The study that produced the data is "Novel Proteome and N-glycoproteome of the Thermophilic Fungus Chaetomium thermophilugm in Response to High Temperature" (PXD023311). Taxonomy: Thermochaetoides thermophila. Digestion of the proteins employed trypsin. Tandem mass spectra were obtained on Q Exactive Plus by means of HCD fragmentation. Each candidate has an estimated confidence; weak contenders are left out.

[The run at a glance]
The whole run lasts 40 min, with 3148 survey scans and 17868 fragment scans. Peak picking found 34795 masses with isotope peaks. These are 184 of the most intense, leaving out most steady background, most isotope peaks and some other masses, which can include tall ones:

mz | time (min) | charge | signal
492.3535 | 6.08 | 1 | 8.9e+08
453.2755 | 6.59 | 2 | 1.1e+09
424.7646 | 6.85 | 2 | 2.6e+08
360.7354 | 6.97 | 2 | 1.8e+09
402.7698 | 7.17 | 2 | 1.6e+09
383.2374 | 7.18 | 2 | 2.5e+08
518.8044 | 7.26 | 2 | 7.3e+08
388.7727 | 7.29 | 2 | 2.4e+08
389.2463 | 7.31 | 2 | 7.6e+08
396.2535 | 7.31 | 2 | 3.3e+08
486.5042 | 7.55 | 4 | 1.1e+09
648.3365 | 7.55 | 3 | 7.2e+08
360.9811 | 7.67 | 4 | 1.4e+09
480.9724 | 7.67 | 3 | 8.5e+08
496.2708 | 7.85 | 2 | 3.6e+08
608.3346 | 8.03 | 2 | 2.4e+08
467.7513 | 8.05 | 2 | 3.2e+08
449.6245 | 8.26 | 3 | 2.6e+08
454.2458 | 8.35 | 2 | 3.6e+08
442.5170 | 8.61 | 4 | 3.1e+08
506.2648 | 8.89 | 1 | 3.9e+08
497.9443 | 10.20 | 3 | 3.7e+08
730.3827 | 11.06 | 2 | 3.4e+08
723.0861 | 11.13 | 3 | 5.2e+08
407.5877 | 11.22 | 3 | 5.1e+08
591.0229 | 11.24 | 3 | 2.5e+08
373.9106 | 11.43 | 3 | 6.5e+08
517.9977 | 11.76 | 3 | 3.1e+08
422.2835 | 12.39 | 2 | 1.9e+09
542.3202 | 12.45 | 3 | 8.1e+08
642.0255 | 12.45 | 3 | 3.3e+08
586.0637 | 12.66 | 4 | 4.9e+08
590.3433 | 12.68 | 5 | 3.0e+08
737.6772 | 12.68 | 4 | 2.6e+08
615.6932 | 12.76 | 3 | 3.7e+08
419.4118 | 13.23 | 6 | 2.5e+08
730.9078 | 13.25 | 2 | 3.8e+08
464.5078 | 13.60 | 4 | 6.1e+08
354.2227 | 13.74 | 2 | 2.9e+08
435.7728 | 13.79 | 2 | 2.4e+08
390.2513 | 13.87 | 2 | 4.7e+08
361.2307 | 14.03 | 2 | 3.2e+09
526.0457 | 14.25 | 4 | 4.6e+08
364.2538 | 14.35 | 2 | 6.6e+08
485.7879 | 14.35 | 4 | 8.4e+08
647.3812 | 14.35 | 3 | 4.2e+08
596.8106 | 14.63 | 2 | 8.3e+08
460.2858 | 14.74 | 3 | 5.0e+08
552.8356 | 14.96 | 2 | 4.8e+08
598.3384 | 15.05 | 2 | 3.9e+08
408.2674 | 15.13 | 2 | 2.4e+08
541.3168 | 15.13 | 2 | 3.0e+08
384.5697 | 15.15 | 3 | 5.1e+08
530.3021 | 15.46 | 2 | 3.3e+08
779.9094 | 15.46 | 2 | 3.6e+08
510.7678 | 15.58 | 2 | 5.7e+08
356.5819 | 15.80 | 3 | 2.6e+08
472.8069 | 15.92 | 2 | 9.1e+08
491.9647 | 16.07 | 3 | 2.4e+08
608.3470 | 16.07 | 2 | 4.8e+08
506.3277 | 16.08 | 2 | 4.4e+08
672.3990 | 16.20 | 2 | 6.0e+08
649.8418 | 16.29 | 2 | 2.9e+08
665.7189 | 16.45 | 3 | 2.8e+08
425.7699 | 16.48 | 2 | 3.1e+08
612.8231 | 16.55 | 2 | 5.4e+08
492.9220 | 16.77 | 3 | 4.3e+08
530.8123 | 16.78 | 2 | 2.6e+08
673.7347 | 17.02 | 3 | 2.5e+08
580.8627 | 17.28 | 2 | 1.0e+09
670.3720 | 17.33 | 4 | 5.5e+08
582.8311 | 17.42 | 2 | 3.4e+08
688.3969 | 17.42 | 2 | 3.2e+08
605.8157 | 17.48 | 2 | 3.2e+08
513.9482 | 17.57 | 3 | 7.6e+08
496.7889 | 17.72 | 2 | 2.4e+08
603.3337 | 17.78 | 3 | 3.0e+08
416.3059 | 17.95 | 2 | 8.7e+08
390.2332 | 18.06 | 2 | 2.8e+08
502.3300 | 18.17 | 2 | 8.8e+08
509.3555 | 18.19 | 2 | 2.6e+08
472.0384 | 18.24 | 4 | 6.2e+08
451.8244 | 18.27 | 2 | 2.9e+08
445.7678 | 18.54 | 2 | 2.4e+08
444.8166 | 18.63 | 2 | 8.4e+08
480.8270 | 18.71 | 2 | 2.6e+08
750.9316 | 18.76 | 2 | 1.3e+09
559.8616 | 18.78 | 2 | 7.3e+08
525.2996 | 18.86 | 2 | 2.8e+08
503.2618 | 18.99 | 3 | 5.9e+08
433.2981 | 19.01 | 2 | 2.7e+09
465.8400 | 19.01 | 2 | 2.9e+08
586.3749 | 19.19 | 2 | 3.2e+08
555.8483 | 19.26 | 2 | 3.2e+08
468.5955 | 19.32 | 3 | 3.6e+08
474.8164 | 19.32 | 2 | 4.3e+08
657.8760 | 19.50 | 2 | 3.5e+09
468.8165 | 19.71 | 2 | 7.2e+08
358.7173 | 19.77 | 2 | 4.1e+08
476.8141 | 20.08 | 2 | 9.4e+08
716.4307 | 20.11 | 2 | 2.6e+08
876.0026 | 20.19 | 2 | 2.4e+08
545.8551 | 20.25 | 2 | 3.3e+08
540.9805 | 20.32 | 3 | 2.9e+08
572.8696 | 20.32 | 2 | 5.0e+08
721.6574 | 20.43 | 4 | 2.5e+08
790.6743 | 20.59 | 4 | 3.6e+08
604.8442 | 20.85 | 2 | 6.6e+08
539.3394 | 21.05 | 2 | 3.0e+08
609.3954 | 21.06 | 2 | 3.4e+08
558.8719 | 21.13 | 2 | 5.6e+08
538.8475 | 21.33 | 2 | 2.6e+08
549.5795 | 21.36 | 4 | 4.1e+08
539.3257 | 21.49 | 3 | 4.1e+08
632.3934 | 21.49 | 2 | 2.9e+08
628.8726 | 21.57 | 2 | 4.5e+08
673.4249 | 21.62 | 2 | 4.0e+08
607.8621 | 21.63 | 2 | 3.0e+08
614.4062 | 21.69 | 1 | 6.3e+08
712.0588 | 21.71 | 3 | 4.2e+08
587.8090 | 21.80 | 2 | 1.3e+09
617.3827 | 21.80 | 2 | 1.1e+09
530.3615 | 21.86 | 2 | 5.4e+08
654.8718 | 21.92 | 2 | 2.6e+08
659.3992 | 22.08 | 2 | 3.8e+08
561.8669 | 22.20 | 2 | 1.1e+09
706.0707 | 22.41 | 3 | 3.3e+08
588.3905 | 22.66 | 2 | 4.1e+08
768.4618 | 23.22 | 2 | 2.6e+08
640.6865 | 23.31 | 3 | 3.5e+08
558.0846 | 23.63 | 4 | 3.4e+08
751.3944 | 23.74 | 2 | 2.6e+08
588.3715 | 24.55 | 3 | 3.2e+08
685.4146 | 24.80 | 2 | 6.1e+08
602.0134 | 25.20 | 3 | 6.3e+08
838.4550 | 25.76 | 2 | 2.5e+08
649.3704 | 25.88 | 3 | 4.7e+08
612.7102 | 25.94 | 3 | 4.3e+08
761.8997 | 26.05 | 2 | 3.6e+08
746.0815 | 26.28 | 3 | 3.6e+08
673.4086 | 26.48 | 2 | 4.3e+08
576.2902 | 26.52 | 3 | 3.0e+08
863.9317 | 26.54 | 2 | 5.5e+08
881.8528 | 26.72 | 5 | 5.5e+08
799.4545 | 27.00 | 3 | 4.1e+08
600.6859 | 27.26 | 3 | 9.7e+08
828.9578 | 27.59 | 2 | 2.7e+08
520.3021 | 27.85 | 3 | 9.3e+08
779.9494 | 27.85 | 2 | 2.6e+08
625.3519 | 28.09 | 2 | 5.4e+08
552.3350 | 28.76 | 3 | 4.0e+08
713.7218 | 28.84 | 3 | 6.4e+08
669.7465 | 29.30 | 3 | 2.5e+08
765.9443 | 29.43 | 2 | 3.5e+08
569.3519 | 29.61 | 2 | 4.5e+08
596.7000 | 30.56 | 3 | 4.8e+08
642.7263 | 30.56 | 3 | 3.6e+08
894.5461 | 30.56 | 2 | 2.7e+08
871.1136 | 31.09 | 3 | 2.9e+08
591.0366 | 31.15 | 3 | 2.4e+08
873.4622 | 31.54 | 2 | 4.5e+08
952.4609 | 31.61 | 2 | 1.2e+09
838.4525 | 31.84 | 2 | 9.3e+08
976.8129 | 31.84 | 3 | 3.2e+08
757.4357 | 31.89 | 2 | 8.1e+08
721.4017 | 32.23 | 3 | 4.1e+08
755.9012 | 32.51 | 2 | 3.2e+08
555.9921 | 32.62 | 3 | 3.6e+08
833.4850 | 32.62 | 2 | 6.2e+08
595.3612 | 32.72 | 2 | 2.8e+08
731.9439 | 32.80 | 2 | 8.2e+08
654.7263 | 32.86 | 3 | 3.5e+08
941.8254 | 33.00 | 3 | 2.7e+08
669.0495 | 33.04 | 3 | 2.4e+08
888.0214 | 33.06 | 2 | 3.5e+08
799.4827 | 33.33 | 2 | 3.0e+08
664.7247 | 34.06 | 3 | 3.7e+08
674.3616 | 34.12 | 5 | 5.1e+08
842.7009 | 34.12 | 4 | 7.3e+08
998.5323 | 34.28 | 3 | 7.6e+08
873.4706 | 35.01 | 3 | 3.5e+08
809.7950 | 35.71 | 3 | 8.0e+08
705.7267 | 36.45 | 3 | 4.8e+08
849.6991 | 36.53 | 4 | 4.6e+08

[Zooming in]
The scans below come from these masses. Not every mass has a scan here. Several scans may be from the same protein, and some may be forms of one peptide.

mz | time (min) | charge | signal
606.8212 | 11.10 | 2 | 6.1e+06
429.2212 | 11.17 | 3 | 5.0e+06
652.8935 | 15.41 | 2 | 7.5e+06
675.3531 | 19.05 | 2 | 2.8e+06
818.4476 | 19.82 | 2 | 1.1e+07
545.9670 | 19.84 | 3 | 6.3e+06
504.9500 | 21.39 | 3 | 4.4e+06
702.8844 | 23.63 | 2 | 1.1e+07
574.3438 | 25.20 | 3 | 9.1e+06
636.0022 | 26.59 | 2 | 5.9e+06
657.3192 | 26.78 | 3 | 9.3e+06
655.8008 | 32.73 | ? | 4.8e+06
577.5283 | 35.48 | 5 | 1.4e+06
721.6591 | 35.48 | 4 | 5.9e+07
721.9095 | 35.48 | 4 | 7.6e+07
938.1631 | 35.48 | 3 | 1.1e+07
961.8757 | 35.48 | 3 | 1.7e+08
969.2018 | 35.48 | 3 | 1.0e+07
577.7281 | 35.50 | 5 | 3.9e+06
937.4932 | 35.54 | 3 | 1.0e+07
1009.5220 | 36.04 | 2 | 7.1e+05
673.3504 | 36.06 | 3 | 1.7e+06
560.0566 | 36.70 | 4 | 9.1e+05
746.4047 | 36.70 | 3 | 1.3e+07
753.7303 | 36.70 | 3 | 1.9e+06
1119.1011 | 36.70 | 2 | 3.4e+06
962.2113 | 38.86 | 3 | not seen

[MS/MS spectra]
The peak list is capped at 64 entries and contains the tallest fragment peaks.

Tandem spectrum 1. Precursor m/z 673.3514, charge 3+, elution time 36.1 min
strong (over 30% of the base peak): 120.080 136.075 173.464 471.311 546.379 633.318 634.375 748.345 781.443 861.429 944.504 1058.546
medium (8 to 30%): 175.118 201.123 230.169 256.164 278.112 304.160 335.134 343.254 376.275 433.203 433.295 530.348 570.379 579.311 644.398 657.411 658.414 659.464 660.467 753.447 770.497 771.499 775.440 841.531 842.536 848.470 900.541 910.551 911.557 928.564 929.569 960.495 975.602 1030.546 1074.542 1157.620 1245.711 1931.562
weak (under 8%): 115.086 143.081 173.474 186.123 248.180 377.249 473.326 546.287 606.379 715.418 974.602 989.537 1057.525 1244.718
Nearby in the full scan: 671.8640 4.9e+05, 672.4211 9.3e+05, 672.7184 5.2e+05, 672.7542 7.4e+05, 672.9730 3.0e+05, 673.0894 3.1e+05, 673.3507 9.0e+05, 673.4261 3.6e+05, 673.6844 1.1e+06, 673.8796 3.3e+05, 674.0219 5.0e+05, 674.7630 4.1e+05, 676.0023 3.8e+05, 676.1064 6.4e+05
Fragment assignments: y1 +R = 175.12; y2 +E = 304.16; y3 +E = 433.20; y4 +L = 546.29; y5 +S = 633.32; y6 +D = 748.35; y7 +L = 861.43; y8 +V = 960.50; y9 +N = 1074.54; b1 +(tmt)-I = 343.25; b2 +Q = 471.31; b3 +Y = 634.38; b4 +F = 781.44; b5 +Y = 944.50; b6 +N = 1058.55; b7 +V = 1157.62; a3 = 606.38; a4 = 753.45; internal-SL = 201.12; internal-YN = 278.11; imm(F) = 120.08; imm(Y) = 136.08; whole tag = 230.17
Sequence: (tmt)-IQYFYNVLDSLEER
Probability correct: 0.99
Protein: Glutamyl-tRNA(Gln) amidotransferase subunit B, mitochondrial (CTHT_0000490, G0RXV1, Chaetomium thermophilum)

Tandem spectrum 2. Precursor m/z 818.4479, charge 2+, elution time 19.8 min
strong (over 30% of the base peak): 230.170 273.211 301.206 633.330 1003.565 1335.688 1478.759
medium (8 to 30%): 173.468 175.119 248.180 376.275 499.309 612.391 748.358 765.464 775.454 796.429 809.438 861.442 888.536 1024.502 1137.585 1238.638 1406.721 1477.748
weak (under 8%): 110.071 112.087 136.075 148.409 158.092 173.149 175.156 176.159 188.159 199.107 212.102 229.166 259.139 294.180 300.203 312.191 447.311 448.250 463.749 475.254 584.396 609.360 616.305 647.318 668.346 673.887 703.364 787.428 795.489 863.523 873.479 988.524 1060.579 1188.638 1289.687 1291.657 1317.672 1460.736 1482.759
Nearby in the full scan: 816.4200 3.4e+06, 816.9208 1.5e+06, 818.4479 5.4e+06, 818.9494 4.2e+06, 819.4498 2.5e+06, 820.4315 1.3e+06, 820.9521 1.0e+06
Fragment assignments: y1 +R = 175.12; y4 +TAT = 448.25; y6 +GQ = 633.33; y7 +D = 748.36; y8 +I = 861.44; y9 +Y = 1024.50; y10 +L = 1137.59; y11 +T = 1238.64; y12 +P = 1335.69; y12(2+) = 668.35; b1 +(tmt)-A = 301.21; b3 +PT = 499.31; b4 +L = 612.39; b5 +Y = 775.45; b6 +I = 888.54; b7 +D = 1003.57; b8 +G = 1060.58; b9 +Q = 1188.64; b10 +T = 1289.69; y1-NH3 = 158.09; y2-NH3 = 259.14; y6-NH3 = 616.31; y12-H2O = 1317.67; a1 = 273.21; a4 = 584.40; p-H2O(2+) = 809.44; internal-PT = 199.11; internal-PTL-H2O = 294.18; internal-PTL = 312.19; internal-PTLY = 475.25; internal-PTLYID = 703.36; imm(R-NH3) = 112.09; imm(Y) = 136.08; whole tag = 230.17
Sequence: (tmt)-APTLYIDGQTATR
Probability correct: 0.99
Protein: Alpha-glucuronidase (aguA, G0S1X2, Chaetomium thermophilum)

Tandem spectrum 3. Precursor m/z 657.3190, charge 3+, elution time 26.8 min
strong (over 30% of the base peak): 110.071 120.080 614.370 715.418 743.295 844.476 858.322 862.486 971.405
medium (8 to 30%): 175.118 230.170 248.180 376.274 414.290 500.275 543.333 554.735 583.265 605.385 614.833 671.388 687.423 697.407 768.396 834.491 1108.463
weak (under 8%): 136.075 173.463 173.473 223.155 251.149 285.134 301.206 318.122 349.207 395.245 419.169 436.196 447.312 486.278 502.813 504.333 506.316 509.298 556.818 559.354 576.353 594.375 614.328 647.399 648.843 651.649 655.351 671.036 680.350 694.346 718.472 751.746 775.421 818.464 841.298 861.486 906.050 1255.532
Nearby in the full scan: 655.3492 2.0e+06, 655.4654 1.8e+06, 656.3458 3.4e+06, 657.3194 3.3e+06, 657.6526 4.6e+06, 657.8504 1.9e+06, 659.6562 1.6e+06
Fragment assignments: y1 +R = 175.12; y3 +TC(cam) = 436.20; y4 +F = 583.27; y5 +C(cam) = 743.30; y6 +D = 858.32; y7 +L = 971.41; y8 +H = 1108.46; y8(2+) = 554.74; y9 +F = 1255.53; b1 +(tmt)-A = 301.21; b2 +L = 414.29; b3 +E = 543.33; b4 +A = 614.37; b5 +T = 715.42; b6 +F = 862.49; b7(2+) +H = 500.28; b8(2+) +L = 556.82; b9(2+) +D = 614.33; b10(2+) +C(cam) = 694.35; y2-NH3 = 318.12; y3-NH3 = 419.17; y6-NH3 = 841.30; b5-H2O = 697.41; b6-H2O = 844.48; a5 = 687.42; a6 = 834.49; p-NH3(3+) = 651.65; internal-HL-CO = 223.16; internal-HL = 251.15; internal-FH = 285.13; imm(H) = 110.07; imm(F) = 120.08; whole tag = 230.17; b9(2+) isotope = 614.83
Sequence: (tmt)-ALEATFHLDC(cam)FTC(cam)R
Probability correct: 0.99
Protein: Putative GTPase-activating protein (CTHT_0009520, G0S0C4, Chaetomium thermophilum)

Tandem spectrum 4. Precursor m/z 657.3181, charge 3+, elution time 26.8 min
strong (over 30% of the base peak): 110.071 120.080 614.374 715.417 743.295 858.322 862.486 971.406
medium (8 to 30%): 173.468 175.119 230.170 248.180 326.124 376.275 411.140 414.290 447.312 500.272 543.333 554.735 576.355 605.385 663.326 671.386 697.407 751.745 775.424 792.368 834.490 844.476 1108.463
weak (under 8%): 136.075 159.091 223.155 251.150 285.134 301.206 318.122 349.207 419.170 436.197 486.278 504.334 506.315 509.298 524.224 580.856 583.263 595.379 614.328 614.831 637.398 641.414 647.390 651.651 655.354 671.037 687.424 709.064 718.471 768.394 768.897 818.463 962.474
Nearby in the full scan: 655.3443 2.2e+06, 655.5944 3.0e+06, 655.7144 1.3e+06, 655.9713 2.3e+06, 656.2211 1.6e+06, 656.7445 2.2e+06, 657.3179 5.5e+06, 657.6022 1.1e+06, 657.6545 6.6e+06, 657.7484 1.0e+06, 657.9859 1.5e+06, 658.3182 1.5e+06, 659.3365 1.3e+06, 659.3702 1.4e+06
Same precursor as scan 3 and at about the same time. Recurring here: scan 3's y1, y3, y4, y5, y6, y7, y8 and y8(2+).
Fragment assignments: y1 +R = 175.12; y3 +TC(cam) = 436.20; y4 +F = 583.26; y5 +C(cam) = 743.30; y6 +D = 858.32; y7 +L = 971.41; y8 +H = 1108.46; y8(2+) = 554.74; b1 +(tmt)-A = 301.21; b2 +L = 414.29; b3 +E = 543.33; b4 +A = 614.37; b5 +T = 715.42; b6 +F = 862.49; b7(2+) +H = 500.27; b9(2+) +LD = 614.33; y2-NH3 = 318.12; y3-NH3 = 419.17; b5-H2O = 697.41; b6-H2O = 844.48; a5 = 687.42; a6 = 834.49; internal-HL-CO = 223.16; internal-HL = 251.15; internal-FH = 285.13; imm(H) = 110.07; imm(F) = 120.08; whole tag = 230.17; b9(2+) isotope = 614.83
Sequence: (tmt)-ALEATFHLDC(cam)FTC(cam)R
Probability correct: 0.99
Protein: Putative GTPase-activating protein (CTHT_0009520, G0S0C4, Chaetomium thermophilum)

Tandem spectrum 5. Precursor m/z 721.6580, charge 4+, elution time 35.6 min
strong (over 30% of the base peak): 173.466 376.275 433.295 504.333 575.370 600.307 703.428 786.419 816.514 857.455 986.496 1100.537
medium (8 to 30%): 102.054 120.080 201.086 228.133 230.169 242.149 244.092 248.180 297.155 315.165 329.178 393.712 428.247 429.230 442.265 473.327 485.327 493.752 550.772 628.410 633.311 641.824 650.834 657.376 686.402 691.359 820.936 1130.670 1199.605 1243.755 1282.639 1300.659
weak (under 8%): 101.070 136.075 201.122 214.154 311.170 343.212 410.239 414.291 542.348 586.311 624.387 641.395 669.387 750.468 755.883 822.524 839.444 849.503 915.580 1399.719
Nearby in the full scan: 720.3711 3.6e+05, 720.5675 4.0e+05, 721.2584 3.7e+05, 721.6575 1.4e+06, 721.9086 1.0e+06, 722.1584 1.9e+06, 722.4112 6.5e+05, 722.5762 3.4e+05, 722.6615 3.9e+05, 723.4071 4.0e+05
Fragment assignments: y1 +K(tmt) = 376.28; y2 +G = 433.30; y3 +A = 504.33; y4 +A = 575.37; y5 +Q = 703.43; y6 +L = 816.51; y7 +V = 915.58; y10 +GGT = 1130.67; y11 +I = 1243.76; b2 +(tmt)-LA = 414.29; b3 +A = 485.33; b4 +G = 542.35; b5 +D = 657.38; b6 +E = 786.42; b7 +A = 857.46; b8 +E = 986.50; b9 +N = 1100.54; b10 +V = 1199.61; b11 +T = 1300.66; b12 +V = 1399.72; y5-NH3 = 686.40; b7-H2O = 839.44; b11-H2O = 1282.64; internal-EA = 201.09; internal-VT = 201.12; internal-QI-CO = 214.15; internal-VQ = 228.13; internal-QI = 242.15; internal-EN = 244.09; internal-NVT-H2O = 297.16; internal-NVT = 315.17; internal-VTVQ = 428.25; internal-TVQI = 442.27; imm(Q) = 101.07; imm(E) = 102.05; whole tag = 230.17
Sequence: (tmt)-LAAGDEAENVTVQIIGGTVLQAAGK(tmt)
Probability correct: 0.99
Protein: Coatomer subunit epsilon (CTHT_0052450, G0SDN9, Chaetomium thermophilum)

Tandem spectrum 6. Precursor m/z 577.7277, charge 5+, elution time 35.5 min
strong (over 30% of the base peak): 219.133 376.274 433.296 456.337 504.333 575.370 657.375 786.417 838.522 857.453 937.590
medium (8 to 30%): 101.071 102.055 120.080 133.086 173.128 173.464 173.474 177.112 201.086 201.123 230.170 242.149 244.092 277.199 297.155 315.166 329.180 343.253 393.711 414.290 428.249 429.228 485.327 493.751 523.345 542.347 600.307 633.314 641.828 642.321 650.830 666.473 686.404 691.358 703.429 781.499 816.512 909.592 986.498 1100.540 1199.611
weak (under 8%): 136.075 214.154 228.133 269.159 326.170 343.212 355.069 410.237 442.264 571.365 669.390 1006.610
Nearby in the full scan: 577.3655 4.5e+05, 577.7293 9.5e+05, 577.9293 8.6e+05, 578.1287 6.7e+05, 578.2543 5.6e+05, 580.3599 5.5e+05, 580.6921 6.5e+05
Fragment assignments: y1 +K(tmt) = 376.27; y2 +G = 433.30; y3 +A = 504.33; y4 +A = 575.37; y5 +Q = 703.43; y6 +L = 816.51; b1 +(tmt)-L = 343.25; b2 +A = 414.29; b3 +A = 485.33; b4 +G = 542.35; b5 +D = 657.38; b6 +E = 786.42; b7 +A = 857.45; b8 +E = 986.50; b9 +N = 1100.54; b10 +V = 1199.61; y5-NH3 = 686.40; internal-VT-CO = 173.13; internal-EA = 201.09; internal-VT = 201.12; internal-QI-CO = 214.15; internal-VQ = 228.13; internal-QI = 242.15; internal-EN = 244.09; internal-NVT-H2O = 297.16; internal-NVT = 315.17; internal-TVQ = 329.18; internal-VTVQ = 428.25; internal-TVQI = 442.26; imm(Q) = 101.07; imm(E) = 102.06; whole tag = 230.17
Sequence: (tmt)-LAAGDEAENVTVQIIGGTVLQAAGK(tmt) as its M+1 isotope
Probability correct: 0.95
Protein: Coatomer subunit epsilon (CTHT_0052450, G0SDN9, Chaetomium thermophilum)

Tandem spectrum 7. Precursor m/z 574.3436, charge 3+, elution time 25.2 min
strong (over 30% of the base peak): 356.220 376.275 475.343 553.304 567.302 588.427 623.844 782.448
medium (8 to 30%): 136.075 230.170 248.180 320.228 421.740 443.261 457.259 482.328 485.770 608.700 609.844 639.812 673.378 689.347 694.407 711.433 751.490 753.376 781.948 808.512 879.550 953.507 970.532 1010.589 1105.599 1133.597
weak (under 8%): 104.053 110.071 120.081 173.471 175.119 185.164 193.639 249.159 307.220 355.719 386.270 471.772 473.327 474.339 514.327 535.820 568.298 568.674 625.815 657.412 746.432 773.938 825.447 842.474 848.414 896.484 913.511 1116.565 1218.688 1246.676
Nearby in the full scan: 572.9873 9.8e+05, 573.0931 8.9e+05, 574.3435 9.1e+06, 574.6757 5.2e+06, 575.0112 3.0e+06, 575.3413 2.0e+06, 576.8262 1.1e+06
Fragment assignments: y1 +K(tmt) = 376.28; y2 +V = 475.34; y3 +L = 588.43; y4 +Y = 751.49; y5 +G = 808.51; y6 +A = 879.55; y7 +M = 1010.59; b1 +(tmt)-R = 386.27; b1(2+) = 193.64; b4 +IPD = 711.43; b4(2+) = 356.22; b5 +M = 842.47; b5(2+) = 421.74; b6 +A = 913.51; b6(2+) = 457.26; b7 +G = 970.53; b7(2+) = 485.77; b8 +Y = 1133.60; b8(2+) = 567.30; b9 +L = 1246.68; b9(2+) = 623.84; b10(2+) +V = 673.38; b2-NH3 = 482.33; b4-NH3 = 694.41; b5-NH3 = 825.45; b6-NH3 = 896.48; b7-NH3 = 953.51; b8-NH3 = 1116.57; a8 = 1105.60; a9 = 1218.69; imm(M) = 104.05; imm(Y) = 136.08; whole tag = 230.17
Sequence: (tmt)-RIPDMAGYLVK(tmt)
Probability correct: 0.99
Protein: Alpha-glucuronidase (aguA, G0S1X2, Chaetomium thermophilum)

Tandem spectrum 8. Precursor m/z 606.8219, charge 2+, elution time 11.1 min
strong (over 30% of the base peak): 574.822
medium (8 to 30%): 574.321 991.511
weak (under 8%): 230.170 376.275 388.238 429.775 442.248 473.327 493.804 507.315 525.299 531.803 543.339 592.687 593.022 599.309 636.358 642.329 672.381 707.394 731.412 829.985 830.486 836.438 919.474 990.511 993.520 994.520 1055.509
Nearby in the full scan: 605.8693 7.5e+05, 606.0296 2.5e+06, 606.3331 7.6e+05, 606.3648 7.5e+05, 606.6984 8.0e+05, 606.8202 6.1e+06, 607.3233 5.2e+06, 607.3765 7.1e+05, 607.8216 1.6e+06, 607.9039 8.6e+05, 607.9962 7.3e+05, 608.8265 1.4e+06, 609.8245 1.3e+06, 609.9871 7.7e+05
Fragment assignments: nothing assigned
Sequence: not identified

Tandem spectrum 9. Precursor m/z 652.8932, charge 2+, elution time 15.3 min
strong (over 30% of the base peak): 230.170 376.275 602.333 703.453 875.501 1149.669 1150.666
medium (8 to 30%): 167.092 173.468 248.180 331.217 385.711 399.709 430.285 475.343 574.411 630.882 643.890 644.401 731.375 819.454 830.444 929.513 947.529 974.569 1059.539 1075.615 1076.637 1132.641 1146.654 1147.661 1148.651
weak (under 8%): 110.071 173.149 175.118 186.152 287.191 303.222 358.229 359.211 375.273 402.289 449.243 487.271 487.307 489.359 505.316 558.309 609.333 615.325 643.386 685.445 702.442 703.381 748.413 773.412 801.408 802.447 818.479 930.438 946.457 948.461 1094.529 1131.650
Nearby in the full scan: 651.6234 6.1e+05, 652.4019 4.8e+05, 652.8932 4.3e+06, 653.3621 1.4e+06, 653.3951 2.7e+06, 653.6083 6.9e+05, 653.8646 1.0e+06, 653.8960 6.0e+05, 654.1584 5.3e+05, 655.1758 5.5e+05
Fragment assignments: y1 +K(tmt) = 376.28; y2 +V = 475.34; y3 +V = 574.41; y4 +E = 703.45; y5 +D = 818.48; y6 +G = 875.50; y7 +V = 974.57; b1 +(tmt)-T = 331.22; b2 +V = 430.29; b3 +G = 487.31; b4 +D = 602.33; b5 +E = 731.38; b6 +V = 830.44; b7 +V = 929.51; y4-H2O = 685.45; a1 = 303.22; a2 = 402.29; a5 = 703.38; a6 = 802.45; p-H2O(2+) = 643.89; whole tag = 230.17
Sequence: (tmt)-TVGDEVVK(tmt)
Probability correct: 0.99
Protein: Dihydrofolate reductase (CTHT_0025130, G0S5Q8, Chaetomium thermophilum)

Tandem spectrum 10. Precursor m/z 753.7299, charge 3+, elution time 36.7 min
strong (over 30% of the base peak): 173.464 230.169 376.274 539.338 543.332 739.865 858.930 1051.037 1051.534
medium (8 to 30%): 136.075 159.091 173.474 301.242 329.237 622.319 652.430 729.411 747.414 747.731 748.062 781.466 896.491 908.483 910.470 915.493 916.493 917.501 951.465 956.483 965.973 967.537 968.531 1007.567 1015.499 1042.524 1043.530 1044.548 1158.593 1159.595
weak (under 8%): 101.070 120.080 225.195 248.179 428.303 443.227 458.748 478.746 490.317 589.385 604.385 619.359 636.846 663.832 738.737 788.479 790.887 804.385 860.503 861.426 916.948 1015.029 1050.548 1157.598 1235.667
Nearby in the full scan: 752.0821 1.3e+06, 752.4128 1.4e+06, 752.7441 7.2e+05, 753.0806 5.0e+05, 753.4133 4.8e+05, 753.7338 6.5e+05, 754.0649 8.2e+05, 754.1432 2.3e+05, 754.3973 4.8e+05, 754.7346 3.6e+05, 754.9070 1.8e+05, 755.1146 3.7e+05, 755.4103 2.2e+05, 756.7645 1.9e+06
Fragment assignments: nothing assigned
Sequence: no peptide assigned

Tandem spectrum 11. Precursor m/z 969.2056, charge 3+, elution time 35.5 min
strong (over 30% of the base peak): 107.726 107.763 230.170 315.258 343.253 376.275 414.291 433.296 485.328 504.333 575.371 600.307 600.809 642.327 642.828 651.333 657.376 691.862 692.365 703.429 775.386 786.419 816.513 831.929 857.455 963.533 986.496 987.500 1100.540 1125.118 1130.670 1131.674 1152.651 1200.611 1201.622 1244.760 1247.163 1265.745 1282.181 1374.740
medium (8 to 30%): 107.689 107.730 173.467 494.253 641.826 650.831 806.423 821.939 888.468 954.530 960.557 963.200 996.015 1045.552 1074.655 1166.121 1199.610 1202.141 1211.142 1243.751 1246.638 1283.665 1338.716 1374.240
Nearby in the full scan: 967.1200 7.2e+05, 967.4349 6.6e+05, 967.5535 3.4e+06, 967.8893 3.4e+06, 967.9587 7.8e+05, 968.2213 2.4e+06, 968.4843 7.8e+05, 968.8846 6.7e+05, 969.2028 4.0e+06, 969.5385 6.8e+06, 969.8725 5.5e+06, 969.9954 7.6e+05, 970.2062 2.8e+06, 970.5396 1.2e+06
Fragment assignments: nothing assigned
Sequence: unidentified

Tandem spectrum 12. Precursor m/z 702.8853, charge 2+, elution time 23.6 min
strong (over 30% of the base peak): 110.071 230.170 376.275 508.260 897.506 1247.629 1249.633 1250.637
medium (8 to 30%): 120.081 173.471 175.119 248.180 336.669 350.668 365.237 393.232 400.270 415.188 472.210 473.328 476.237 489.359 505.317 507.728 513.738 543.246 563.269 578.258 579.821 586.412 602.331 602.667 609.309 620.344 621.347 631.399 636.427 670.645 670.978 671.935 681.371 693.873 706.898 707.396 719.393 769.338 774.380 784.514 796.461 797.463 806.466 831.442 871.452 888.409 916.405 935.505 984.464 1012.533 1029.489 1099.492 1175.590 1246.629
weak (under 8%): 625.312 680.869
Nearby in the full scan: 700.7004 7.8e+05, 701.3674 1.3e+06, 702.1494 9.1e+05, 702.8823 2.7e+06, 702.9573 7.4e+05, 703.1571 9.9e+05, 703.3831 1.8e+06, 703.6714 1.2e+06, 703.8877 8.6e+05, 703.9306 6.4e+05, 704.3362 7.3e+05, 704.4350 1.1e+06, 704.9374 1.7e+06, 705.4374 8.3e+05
Fragment assignments: y1 +K(tmt) = 376.28; y2 +L = 489.36; y3 +F = 636.43; y4 +C(cam) = 796.46; y5 +T = 897.51; y6 +D = 1012.53; b1 +(tmt)-Y = 393.23; b2 +D = 508.26; b3 +T = 609.31; b4 +C(cam) = 769.34; b5 +F = 916.41; b6 +L = 1029.49; a1 = 365.24; a5 = 888.41; p-H2O(2+) = 693.87; imm(F) = 120.08; whole tag = 230.17; y4 isotope = 797.46
Sequence: (tmt)-YDTC(cam)FLK(tmt)
Probability correct: 0.99
Protein: Putative N-acetylglucosaminyl-phosphatidylinositol protein (CTHT_0016390, G0S290, Chaetomium thermophilum)

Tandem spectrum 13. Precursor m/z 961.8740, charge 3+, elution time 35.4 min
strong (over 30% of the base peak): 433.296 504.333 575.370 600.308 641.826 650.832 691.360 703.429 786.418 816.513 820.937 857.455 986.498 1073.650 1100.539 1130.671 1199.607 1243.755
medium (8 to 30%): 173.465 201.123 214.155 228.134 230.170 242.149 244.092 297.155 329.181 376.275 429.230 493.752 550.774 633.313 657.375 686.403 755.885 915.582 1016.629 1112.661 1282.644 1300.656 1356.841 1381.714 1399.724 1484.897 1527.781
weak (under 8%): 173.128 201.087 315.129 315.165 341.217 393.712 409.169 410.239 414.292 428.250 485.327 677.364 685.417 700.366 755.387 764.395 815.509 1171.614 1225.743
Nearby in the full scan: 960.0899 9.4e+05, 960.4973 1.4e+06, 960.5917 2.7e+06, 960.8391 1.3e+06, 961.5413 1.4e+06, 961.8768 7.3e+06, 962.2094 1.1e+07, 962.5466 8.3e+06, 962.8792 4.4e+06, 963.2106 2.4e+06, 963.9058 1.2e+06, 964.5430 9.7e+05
Same neutral mass as scan 5, at another charge and at about the same time. Recurring here: scan 5's y2, y3, y4, y5, y6, y7, y10 and y11.
Fragment assignments: y1 +K(tmt) = 376.28; y2 +G = 433.30; y3 +A = 504.33; y4 +A = 575.37; y5 +Q = 703.43; y6 +L = 816.51; y7 +V = 915.58; y8 +T = 1016.63; y9 +G = 1073.65; y10 +G = 1130.67; y11 +I = 1243.76; y12 +I = 1356.84; y13 +Q = 1484.90; b2 +(tmt)-LA = 414.29; b3 +A = 485.33; b5 +GD = 657.38; b6 +E = 786.42; b7 +A = 857.46; b8 +E = 986.50; b9 +N = 1100.54; b10 +V = 1199.61; b11 +T = 1300.66; b12 +V = 1399.72; b13 +Q = 1527.78; y5-NH3 = 686.40; y10-H2O = 1112.66; y11-H2O = 1225.74; b11-H2O = 1282.64; b12-H2O = 1381.71; a10 = 1171.61; internal-VT-CO = 173.13; internal-EA = 201.09; internal-VT = 201.12; internal-QI-CO = 214.16; internal-VQ = 228.13; internal-QI = 242.15; internal-EN = 244.09; internal-NVT-H2O = 297.16; internal-AEN = 315.13; internal-NVT = 315.17; internal-TVQ = 329.18; internal-VQI = 341.22; internal-VTVQ = 428.25; whole tag = 230.17
Sequence: (tmt)-LAAGDEAENVTVQIIGGTVLQAAGK(tmt)
Probability correct: 0.99
Protein: Coatomer subunit epsilon (CTHT_0052450, G0SDN9, Chaetomium thermophilum)

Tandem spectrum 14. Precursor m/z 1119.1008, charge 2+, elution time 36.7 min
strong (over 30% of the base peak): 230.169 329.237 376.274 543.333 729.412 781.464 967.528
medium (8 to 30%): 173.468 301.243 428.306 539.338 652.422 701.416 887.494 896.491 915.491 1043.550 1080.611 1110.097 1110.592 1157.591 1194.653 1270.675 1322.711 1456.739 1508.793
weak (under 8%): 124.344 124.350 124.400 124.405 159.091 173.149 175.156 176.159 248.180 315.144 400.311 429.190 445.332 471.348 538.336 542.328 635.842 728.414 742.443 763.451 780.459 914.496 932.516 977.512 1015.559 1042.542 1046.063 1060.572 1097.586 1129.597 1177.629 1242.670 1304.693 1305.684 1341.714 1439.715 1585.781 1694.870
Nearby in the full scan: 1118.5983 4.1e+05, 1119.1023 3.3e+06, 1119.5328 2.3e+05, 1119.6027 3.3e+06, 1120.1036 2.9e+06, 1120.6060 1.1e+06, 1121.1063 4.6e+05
Fragment assignments: y1 +K(tmt) = 376.27; y2 +Y = 539.34; y3 +L = 652.42; y4 +E = 781.46; y5 +D = 896.49; y6 +A = 967.53; y7 +I = 1080.61; y8 +N = 1194.65; y9 +Q = 1322.71; y10 +W = 1508.79; y11 +W = 1694.87; b1 +(tmt)-V = 329.24; b2 +V = 428.31; b3 +D = 543.33; b4 +W = 729.41; b5 +W = 915.49; b6 +Q = 1043.55; b7 +N = 1157.59; b8 +I = 1270.68; b9 +A = 1341.71; b10 +D = 1456.74; b11 +E = 1585.78; y4-H2O = 763.45; y8-NH3 = 1177.63; y9-H2O = 1304.69; y9-NH3 = 1305.68; b10-NH3 = 1439.72; a1 = 301.24; a2 = 400.31; a4 = 701.42; a5 = 887.49; a6 = 1015.56; a7 = 1129.60; p-H2O(2+) = 1110.10; p-NH3(2+) = 1110.59; internal-WQ = 315.14; internal-WQN = 429.19; imm(W) = 159.09; whole tag = 230.17
Sequence: (tmt)-VVDWWQNIADELYK(tmt)
Probability correct: 0.99
Protein: Alpha-glucuronidase (aguA, G0S1X2, Chaetomium thermophilum)

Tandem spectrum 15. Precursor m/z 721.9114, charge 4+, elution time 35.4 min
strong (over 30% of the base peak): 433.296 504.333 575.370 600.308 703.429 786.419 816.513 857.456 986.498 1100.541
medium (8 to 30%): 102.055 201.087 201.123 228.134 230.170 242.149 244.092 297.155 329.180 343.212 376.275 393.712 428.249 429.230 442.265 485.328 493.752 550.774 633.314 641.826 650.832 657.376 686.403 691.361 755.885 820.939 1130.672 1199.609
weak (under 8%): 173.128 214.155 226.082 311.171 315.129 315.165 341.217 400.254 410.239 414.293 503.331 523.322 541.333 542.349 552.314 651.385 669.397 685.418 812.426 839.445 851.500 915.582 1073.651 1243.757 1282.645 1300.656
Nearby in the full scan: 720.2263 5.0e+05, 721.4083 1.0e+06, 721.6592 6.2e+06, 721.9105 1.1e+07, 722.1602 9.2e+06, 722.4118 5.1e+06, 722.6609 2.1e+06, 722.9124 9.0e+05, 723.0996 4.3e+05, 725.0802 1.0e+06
Fragment assignments: y1 +K(tmt) = 376.28; y2 +G = 433.30; y3 +A = 504.33; y4 +A = 575.37; y5 +Q = 703.43; y6 +L = 816.51; y7 +V = 915.58; y9 +GT = 1073.65; y10 +G = 1130.67; y11 +I = 1243.76; b2 +(tmt)-LA = 414.29; b3 +A = 485.33; b4 +G = 542.35; b5 +D = 657.38; b6 +E = 786.42; b7 +A = 857.46; b8 +E = 986.50; b9 +N = 1100.54; b10 +V = 1199.61; b11 +T = 1300.66; y5-NH3 = 686.40; b7-H2O = 839.45; b11-H2O = 1282.65; internal-VT-CO = 173.13; internal-EA = 201.09; internal-VT = 201.12; internal-QI-CO = 214.16; internal-EN-H2O = 226.08; internal-VQ = 228.13; internal-QI = 242.15; internal-EN = 244.09; internal-NVT-H2O = 297.16; internal-TVQ-H2O = 311.17; internal-AEN = 315.13; internal-NVT = 315.17; internal-TVQ = 329.18; internal-VQI = 341.22; internal-VTVQ = 428.25; internal-TVQI = 442.27; imm(E) = 102.06; whole tag = 230.17
Sequence: (tmt)-LAAGDEAENVTVQIIGGTVLQAAGK(tmt) as its M+1 isotope
Probability correct: 0.99
Protein: Coatomer subunit epsilon (CTHT_0052450, G0SDN9, Chaetomium thermophilum)

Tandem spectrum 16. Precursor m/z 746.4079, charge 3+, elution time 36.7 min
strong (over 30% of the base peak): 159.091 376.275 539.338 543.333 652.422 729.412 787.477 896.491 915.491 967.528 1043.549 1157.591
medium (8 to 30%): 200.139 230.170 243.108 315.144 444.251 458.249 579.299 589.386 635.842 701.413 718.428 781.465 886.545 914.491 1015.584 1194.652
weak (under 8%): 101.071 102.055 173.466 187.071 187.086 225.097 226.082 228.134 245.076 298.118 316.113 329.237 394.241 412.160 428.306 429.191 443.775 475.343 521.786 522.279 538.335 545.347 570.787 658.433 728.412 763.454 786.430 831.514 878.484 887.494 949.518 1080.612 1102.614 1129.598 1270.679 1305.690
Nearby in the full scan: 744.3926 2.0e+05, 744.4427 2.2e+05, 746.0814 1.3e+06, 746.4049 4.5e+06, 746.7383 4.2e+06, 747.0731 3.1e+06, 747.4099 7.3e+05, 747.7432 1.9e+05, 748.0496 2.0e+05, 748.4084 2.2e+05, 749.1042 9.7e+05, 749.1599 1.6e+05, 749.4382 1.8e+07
Same neutral mass as scan 14, in a different charge state and at about the same time. The peaks in common include scan 14's y1, y2, y3, y4, y5, y6, y7 and y8.
Fragment assignments: y1 +K(tmt) = 376.28; y2 +Y = 539.34; y3 +L = 652.42; y4 +E = 781.47; y5 +D = 896.49; y6 +A = 967.53; y7 +I = 1080.61; y8 +N = 1194.65; b1 +(tmt)-V = 329.24; b2 +V = 428.31; b3 +D = 543.33; b4 +W = 729.41; b5 +W = 915.49; b6 +Q = 1043.55; b7 +N = 1157.59; b8 +I = 1270.68; y4-H2O = 763.45; y5-H2O = 878.48; y6-H2O = 949.52; y9-NH3 = 1305.69; a4 = 701.41; a5 = 887.49; a7 = 1129.60; internal-AD = 187.07; internal-NI-CO = 200.14; internal-NI = 228.13; internal-QN = 243.11; internal-DE = 245.08; internal-WQ = 315.14; internal-ADE = 316.11; imm(Q) = 101.07; imm(E) = 102.06; imm(W) = 159.09; whole tag = 230.17
Sequence: (tmt)-VVDWWQNIADELYK(tmt)
Probability correct: 0.90
Protein: Alpha-glucuronidase (aguA, G0S1X2, Chaetomium thermophilum)
Probable second peptide in the scan: (tmt)-TITLEVESSDTIENVK(tmt) [z=3] - y2 = 475.34; b3 = 545.35; y3 = 589.39; b4 = 658.43; y4 = 718.43; b5 = 787.48; y5 = 831.51; b6 = 886.55; b7 = 1015.58; b8 = 1102.61

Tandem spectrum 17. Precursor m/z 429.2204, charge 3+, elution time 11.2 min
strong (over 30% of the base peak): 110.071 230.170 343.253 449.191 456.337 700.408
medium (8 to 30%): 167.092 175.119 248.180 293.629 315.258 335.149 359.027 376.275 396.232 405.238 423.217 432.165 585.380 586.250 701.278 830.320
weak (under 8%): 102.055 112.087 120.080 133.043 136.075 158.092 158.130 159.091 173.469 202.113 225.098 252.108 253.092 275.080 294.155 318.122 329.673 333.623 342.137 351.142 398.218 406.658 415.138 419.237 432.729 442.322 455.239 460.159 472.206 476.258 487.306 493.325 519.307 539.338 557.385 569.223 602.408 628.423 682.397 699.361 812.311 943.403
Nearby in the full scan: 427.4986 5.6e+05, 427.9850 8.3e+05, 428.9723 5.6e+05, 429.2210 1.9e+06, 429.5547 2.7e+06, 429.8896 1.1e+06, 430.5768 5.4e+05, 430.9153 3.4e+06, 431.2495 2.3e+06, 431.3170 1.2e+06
Fragment assignments: y1 +R = 175.12; y2 +C(cam) = 335.15; y3 +N = 449.19; y3(2+) = 225.10; y4 +H = 586.25; y4(2+) = 293.63; y5 +D = 701.28; y5(2+) = 351.14; y6 +E = 830.32; y7 +L = 943.40; y7(2+) = 472.21; b1 +(tmt)-L = 343.25; b2 +L = 456.34; b3 +E = 585.38; b4 +D = 700.41; b5(2+) +H = 419.24; b6(2+) +N = 476.26; y1-NH3 = 158.09; y2-NH3 = 318.12; y3-NH3 = 432.17; y4-NH3 = 569.22; y5-H2O(2+) = 342.14; y6-H2O = 812.31; y6-H2O(2+) = 406.66; b4-H2O = 682.40; a1 = 315.26; a3 = 557.39; p-H2O(3+) = 423.22; internal-HN = 252.11; internal-DH = 253.09; internal-NC(cam) = 275.08; imm(E) = 102.06; imm(H) = 110.07; imm(R-NH3) = 112.09; imm(C(cam)) = 133.04; whole tag = 230.17
Sequence: (tmt)-LLEDHNC(cam)R
Probability correct: 0.99
Protein: AN1-type domain-containing protein (CTHT_0052640, G0SDQ7, Chaetomium thermophilum)

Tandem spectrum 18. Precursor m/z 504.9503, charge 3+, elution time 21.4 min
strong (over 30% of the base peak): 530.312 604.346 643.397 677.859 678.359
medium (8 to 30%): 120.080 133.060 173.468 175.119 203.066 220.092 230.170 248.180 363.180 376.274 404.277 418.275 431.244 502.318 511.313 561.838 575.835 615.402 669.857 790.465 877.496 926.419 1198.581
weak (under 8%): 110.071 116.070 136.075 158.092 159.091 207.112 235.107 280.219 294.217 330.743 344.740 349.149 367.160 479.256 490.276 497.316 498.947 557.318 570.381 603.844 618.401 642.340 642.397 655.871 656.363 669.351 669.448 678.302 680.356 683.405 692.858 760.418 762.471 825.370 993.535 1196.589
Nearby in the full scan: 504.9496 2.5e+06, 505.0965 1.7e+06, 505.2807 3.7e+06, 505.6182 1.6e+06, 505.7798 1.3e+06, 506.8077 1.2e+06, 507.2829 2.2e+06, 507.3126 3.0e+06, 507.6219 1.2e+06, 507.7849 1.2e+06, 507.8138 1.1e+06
Fragment assignments: y1 +R = 175.12; y3 +GM = 363.18; y5 +WE = 678.30; y6 +F = 825.37; y7 +T = 926.42; b1(2+) +(tmt)-K(tmt) = 294.22; b2(2+) +T = 344.74; b3(2+) +F = 418.28; b4(2+) +W = 511.31; b5(2+) +E = 575.84; b6(2+) +G = 604.35; y1-NH3 = 158.09; p-H2O(3+) = 498.95; imm(F) = 120.08; imm(W) = 159.09; whole tag = 230.17
Sequence: (tmt)-K(tmt)TFWEGMR
Probability correct: 0.99
Protein: Uncharacterized protein (CTHT_0057700, G0SCL9, Chaetomium thermophilum)

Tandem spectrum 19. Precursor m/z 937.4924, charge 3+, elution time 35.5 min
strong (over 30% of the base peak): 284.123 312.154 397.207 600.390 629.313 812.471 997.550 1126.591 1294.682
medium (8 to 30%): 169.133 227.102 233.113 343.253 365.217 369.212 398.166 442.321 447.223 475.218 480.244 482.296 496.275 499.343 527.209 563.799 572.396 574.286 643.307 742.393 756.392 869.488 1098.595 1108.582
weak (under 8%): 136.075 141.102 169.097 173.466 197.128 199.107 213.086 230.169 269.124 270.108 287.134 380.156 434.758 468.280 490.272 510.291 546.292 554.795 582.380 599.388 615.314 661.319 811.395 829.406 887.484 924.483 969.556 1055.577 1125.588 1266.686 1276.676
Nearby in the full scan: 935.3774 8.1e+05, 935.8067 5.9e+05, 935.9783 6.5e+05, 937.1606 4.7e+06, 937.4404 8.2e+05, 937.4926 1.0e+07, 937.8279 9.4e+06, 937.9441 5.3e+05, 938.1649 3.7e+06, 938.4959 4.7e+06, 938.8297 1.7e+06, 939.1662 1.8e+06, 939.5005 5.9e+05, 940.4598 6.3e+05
Fragment assignments: y2 +VD = 233.11; y6 = 629.31; y7 +L = 742.39; b1 +(tmt)-I = 343.25; b2 +V = 442.32; b3 +G = 499.34; b4 +T = 600.39; b6 +PD = 812.47; b7 +G = 869.49; b8 +Q = 997.55; b9 +E = 1126.59; b11 +PA = 1294.68; b4-H2O = 582.38; b9-H2O = 1108.58; b11-H2O = 1276.68; a4 = 572.40; a8 = 969.56; a9 = 1098.60; a11 = 1266.69; internal-PA-CO = 141.10; internal-PA = 169.10; internal-PV-CO = 169.13; internal-PV = 197.13; internal-TP = 199.11; internal-PD = 213.09; internal-EP = 227.10; internal-PDG = 270.11; internal-PEG = 284.12; internal-PVD = 312.15; internal-PAPV = 365.22; internal-LPEG = 397.21; internal-PDGQ = 398.17; internal-PVDY = 475.22; internal-PAPVD = 480.24; internal-PEGIV = 496.28; internal-PDGQE = 527.21; internal-PVDYV = 574.29; internal-PAPVDY = 643.31; internal-PVDYVS = 661.32; imm(Y) = 136.08; whole tag = 230.17
Sequence: (tmt)-IVGTPDGQEPAPVDYVSILPEGIVD as its M+1 isotope
Probability correct: 0.99
Protein: Alpha-glucuronidase (aguA, G0S1X2, Chaetomium thermophilum)

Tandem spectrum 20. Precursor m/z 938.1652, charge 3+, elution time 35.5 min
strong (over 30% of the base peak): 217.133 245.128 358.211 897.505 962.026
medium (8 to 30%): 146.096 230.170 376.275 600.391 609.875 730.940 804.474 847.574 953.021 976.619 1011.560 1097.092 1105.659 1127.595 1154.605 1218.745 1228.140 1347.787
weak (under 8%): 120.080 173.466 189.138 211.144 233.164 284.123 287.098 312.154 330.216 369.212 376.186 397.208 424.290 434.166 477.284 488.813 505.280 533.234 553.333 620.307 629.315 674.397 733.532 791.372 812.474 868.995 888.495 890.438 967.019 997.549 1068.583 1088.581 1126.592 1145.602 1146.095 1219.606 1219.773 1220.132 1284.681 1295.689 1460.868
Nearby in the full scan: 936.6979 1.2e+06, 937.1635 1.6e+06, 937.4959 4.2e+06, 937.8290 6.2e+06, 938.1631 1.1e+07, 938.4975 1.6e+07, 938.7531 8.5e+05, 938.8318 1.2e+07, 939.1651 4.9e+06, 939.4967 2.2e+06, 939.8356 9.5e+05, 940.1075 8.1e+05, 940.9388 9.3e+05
Fragment assignments: y6 = 629.32; b4 = 600.39; b6 +PD = 812.47; b8 +GQ = 997.55; b9 +E = 1126.59; whole tag = 230.17; b9 isotope = 1127.60
Sequence: (tmt)-IVGTPDGQEPAPVDYVSILPEGIVD as its M+3 isotope
Probability correct: 0.60
Protein: Alpha-glucuronidase (aguA, G0S1X2, Chaetomium thermophilum), if the peptide is right

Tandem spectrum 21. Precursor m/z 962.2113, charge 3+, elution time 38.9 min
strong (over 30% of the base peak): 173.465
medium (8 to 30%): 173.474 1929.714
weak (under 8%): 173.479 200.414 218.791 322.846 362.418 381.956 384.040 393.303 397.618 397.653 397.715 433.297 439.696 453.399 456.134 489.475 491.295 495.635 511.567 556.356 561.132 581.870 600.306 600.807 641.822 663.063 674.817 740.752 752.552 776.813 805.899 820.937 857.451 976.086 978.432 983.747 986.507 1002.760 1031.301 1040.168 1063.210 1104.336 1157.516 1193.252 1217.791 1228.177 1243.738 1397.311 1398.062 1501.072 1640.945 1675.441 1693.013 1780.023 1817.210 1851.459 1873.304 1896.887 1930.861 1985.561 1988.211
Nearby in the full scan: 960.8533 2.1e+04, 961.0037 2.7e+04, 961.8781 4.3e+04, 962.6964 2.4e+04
Fragment assignments: y2 +GK(tmt) = 433.30; y11 = 1243.74; b7 = 857.45; b8 +E = 986.51
Sequence: (tmt)-LAAGDEAENVTVQIIGGTVLQAAGK(tmt) as its M+1 isotope
Probability correct: 0.60
Protein: Coatomer subunit epsilon (CTHT_0052450, G0SDN9, Chaetomium thermophilum), if the peptide is right

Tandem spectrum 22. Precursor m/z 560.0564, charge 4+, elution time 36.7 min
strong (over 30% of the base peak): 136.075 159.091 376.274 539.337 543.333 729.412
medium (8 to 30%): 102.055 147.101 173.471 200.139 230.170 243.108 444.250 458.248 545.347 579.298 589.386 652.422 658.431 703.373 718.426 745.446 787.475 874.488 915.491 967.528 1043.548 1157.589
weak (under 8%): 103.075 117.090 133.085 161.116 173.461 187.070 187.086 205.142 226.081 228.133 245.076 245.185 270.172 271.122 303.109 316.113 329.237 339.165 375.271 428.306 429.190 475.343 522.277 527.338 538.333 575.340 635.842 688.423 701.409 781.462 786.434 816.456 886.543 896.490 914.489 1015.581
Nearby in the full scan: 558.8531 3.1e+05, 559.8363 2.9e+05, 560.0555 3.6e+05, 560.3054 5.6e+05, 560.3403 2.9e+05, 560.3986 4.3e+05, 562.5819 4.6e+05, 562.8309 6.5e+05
The same neutral mass as scan 16, in a different charge state and at about the same time. Shared peaks include scan 16's b6, b7, y1, y2, y3, y4, y5 and y6.
Fragment assignments: y1 +K(tmt) = 376.27; y2 +Y = 539.34; y2(2+) = 270.17; y3 +L = 652.42; y4 +E = 781.46; y5 +D = 896.49; y6 +A = 967.53; b1 +(tmt)-V = 329.24; b2 +V = 428.31; b3 +D = 543.33; b4 +W = 729.41; b5 +W = 915.49; b6 +Q = 1043.55; b7 +N = 1157.59; internal-AD = 187.07; internal-NI-CO = 200.14; internal-NI = 228.13; internal-QN = 243.11; internal-DE = 245.08; internal-ADE = 316.11; internal-WQN = 429.19; imm(E) = 102.06; imm(Y) = 136.08; imm(W) = 159.09; whole tag = 230.17
Sequence: (tmt)-VVDWWQNIADELYK(tmt)
Probability correct: 0.99
Protein: Alpha-glucuronidase (aguA, G0S1X2, Chaetomium thermophilum)

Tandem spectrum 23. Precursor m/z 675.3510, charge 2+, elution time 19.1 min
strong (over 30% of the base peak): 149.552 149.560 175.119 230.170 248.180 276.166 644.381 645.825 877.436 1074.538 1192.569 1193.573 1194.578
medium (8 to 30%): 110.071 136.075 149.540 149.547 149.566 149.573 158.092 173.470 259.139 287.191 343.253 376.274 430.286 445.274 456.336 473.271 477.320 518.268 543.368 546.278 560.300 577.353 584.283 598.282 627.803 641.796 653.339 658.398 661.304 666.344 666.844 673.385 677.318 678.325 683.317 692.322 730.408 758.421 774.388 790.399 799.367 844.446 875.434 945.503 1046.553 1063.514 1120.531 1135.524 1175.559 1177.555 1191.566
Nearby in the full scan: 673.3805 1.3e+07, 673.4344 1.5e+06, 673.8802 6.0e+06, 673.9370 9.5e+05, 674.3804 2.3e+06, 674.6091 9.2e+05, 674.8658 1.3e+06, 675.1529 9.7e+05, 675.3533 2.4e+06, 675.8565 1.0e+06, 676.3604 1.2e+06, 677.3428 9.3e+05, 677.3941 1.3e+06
Fragment assignments: y1 +R = 175.12; y2 +T = 276.17; y6 = 677.32; y7 +L = 790.40; y8 +S = 877.44; y9 +W = 1063.51; b1 +(tmt)-G = 287.19; b2 +W = 473.27; b3 +S = 560.30; b4 +L = 673.39; b5 +G = 730.41; b6 +N = 844.45; b7 +T = 945.50; b8 +E = 1074.54; y1-NH3 = 158.09; y2-NH3 = 259.14; a2 = 445.27; p-H2O(2+) = 666.34; p-NH3(2+) = 666.84; whole tag = 230.17
Sequence: (tmt)-GWSLGNTETR
Probability correct: 0.99
Protein: Glutamyl-tRNA(Gln) amidotransferase subunit B, mitochondrial (CTHT_0000490, G0RXV1, Chaetomium thermophilum)

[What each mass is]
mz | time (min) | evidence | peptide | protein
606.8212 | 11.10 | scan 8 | unknown | -
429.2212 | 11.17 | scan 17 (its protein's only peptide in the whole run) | (tmt)-LLEDHNC(cam)R | AN1-type domain-containing protein (G0SDQ7) (rests on one peptide)
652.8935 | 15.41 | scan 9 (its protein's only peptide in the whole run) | (tmt)-TVGDEVVK(tmt) | Dihydrofolate reductase (G0S5Q8) (rests on one peptide)
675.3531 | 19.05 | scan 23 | (tmt)-GWSLGNTETR | Glutamyl-tRNA(Gln) amidotransferase subunit B, mitochondrial (G0RXV1)
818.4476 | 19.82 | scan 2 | (tmt)-APTLYIDGQTATR | aguA
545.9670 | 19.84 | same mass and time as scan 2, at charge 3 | (tmt)-APTLYIDGQTATR | aguA
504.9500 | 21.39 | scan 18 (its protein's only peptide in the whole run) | (tmt)-K(tmt)TFWEGMR | Uncharacterized protein (G0SCL9) (rests on one peptide)
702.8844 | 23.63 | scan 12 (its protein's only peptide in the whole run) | (tmt)-YDTC(cam)FLK(tmt) | Putative N-acetylglucosaminyl-phosphatidylinositol protein (G0S290) (rests on one peptide)
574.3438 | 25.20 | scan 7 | (tmt)-RIPDMAGYLVK(tmt) | aguA
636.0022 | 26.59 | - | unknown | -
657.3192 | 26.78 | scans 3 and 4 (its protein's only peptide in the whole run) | (tmt)-ALEATFHLDC(cam)FTC(cam)R | Putative GTPase-activating protein (G0S0C4) (rests on one peptide)
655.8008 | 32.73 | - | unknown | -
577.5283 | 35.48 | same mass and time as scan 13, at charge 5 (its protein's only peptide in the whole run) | (tmt)-LAAGDEAENVTVQIIGGTVLQAAGK(tmt) | Coatomer subunit epsilon (G0SDN9) (rests on one peptide)
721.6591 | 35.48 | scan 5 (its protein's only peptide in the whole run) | (tmt)-LAAGDEAENVTVQIIGGTVLQAAGK(tmt) | Coatomer subunit epsilon (G0SDN9) (rests on one peptide)
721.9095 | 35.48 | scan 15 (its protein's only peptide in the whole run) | (tmt)-LAAGDEAENVTVQIIGGTVLQAAGK(tmt) as its M+1 isotope | Coatomer subunit epsilon (G0SDN9) (rests on one peptide)
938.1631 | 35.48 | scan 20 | (tmt)-IVGTPDGQEPAPVDYVSILPEGIVD as its M+3 isotope (uncertain) | aguA, if the peptide is right
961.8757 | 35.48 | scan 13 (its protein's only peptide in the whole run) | (tmt)-LAAGDEAENVTVQIIGGTVLQAAGK(tmt) | Coatomer subunit epsilon (G0SDN9) (rests on one peptide)
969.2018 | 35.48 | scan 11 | unknown | -
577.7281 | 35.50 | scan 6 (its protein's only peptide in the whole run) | (tmt)-LAAGDEAENVTVQIIGGTVLQAAGK(tmt) as its M+1 isotope | Coatomer subunit epsilon (G0SDN9) (rests on one peptide)
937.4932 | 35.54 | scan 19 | (tmt)-IVGTPDGQEPAPVDYVSILPEGIVD as its M+1 isotope | aguA
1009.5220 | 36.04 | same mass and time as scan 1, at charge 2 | (tmt)-IQYFYNVLDSLEER | Glutamyl-tRNA(Gln) amidotransferase subunit B, mitochondrial (G0RXV1)
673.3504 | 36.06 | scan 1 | (tmt)-IQYFYNVLDSLEER | Glutamyl-tRNA(Gln) amidotransferase subunit B, mitochondrial (G0RXV1)
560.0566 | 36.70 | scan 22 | (tmt)-VVDWWQNIADELYK(tmt) | aguA
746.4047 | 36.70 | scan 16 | (tmt)-VVDWWQNIADELYK(tmt) | aguA
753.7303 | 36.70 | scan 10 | unknown | -
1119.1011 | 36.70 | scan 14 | (tmt)-VVDWWQNIADELYK(tmt) | aguA
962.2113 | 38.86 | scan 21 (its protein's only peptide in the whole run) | (tmt)-LAAGDEAENVTVQIIGGTVLQAAGK(tmt) as its M+1 isotope (uncertain) | Coatomer subunit epsilon (G0SDN9), if the peptide is right (rests on one peptide)

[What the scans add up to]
- Scans 1 and 23: 2 peptides of Glutamyl-tRNA(Gln) amidotransferase subunit B, mitochondrial (CTHT_0000490, G0RXV1, Chaetomium thermophilum). These scans cover residues 348-357 and 427-440 of its 623 residues.
- Scans 2, 7, 14, 16, 19 and 22: 4 peptides of Alpha-glucuronidase (aguA, G0S1X2, Chaetomium thermophilum). These scans cover residues 280-304, 800-812 and 828-852 of its 852 residues. Scan 20 may belong here too.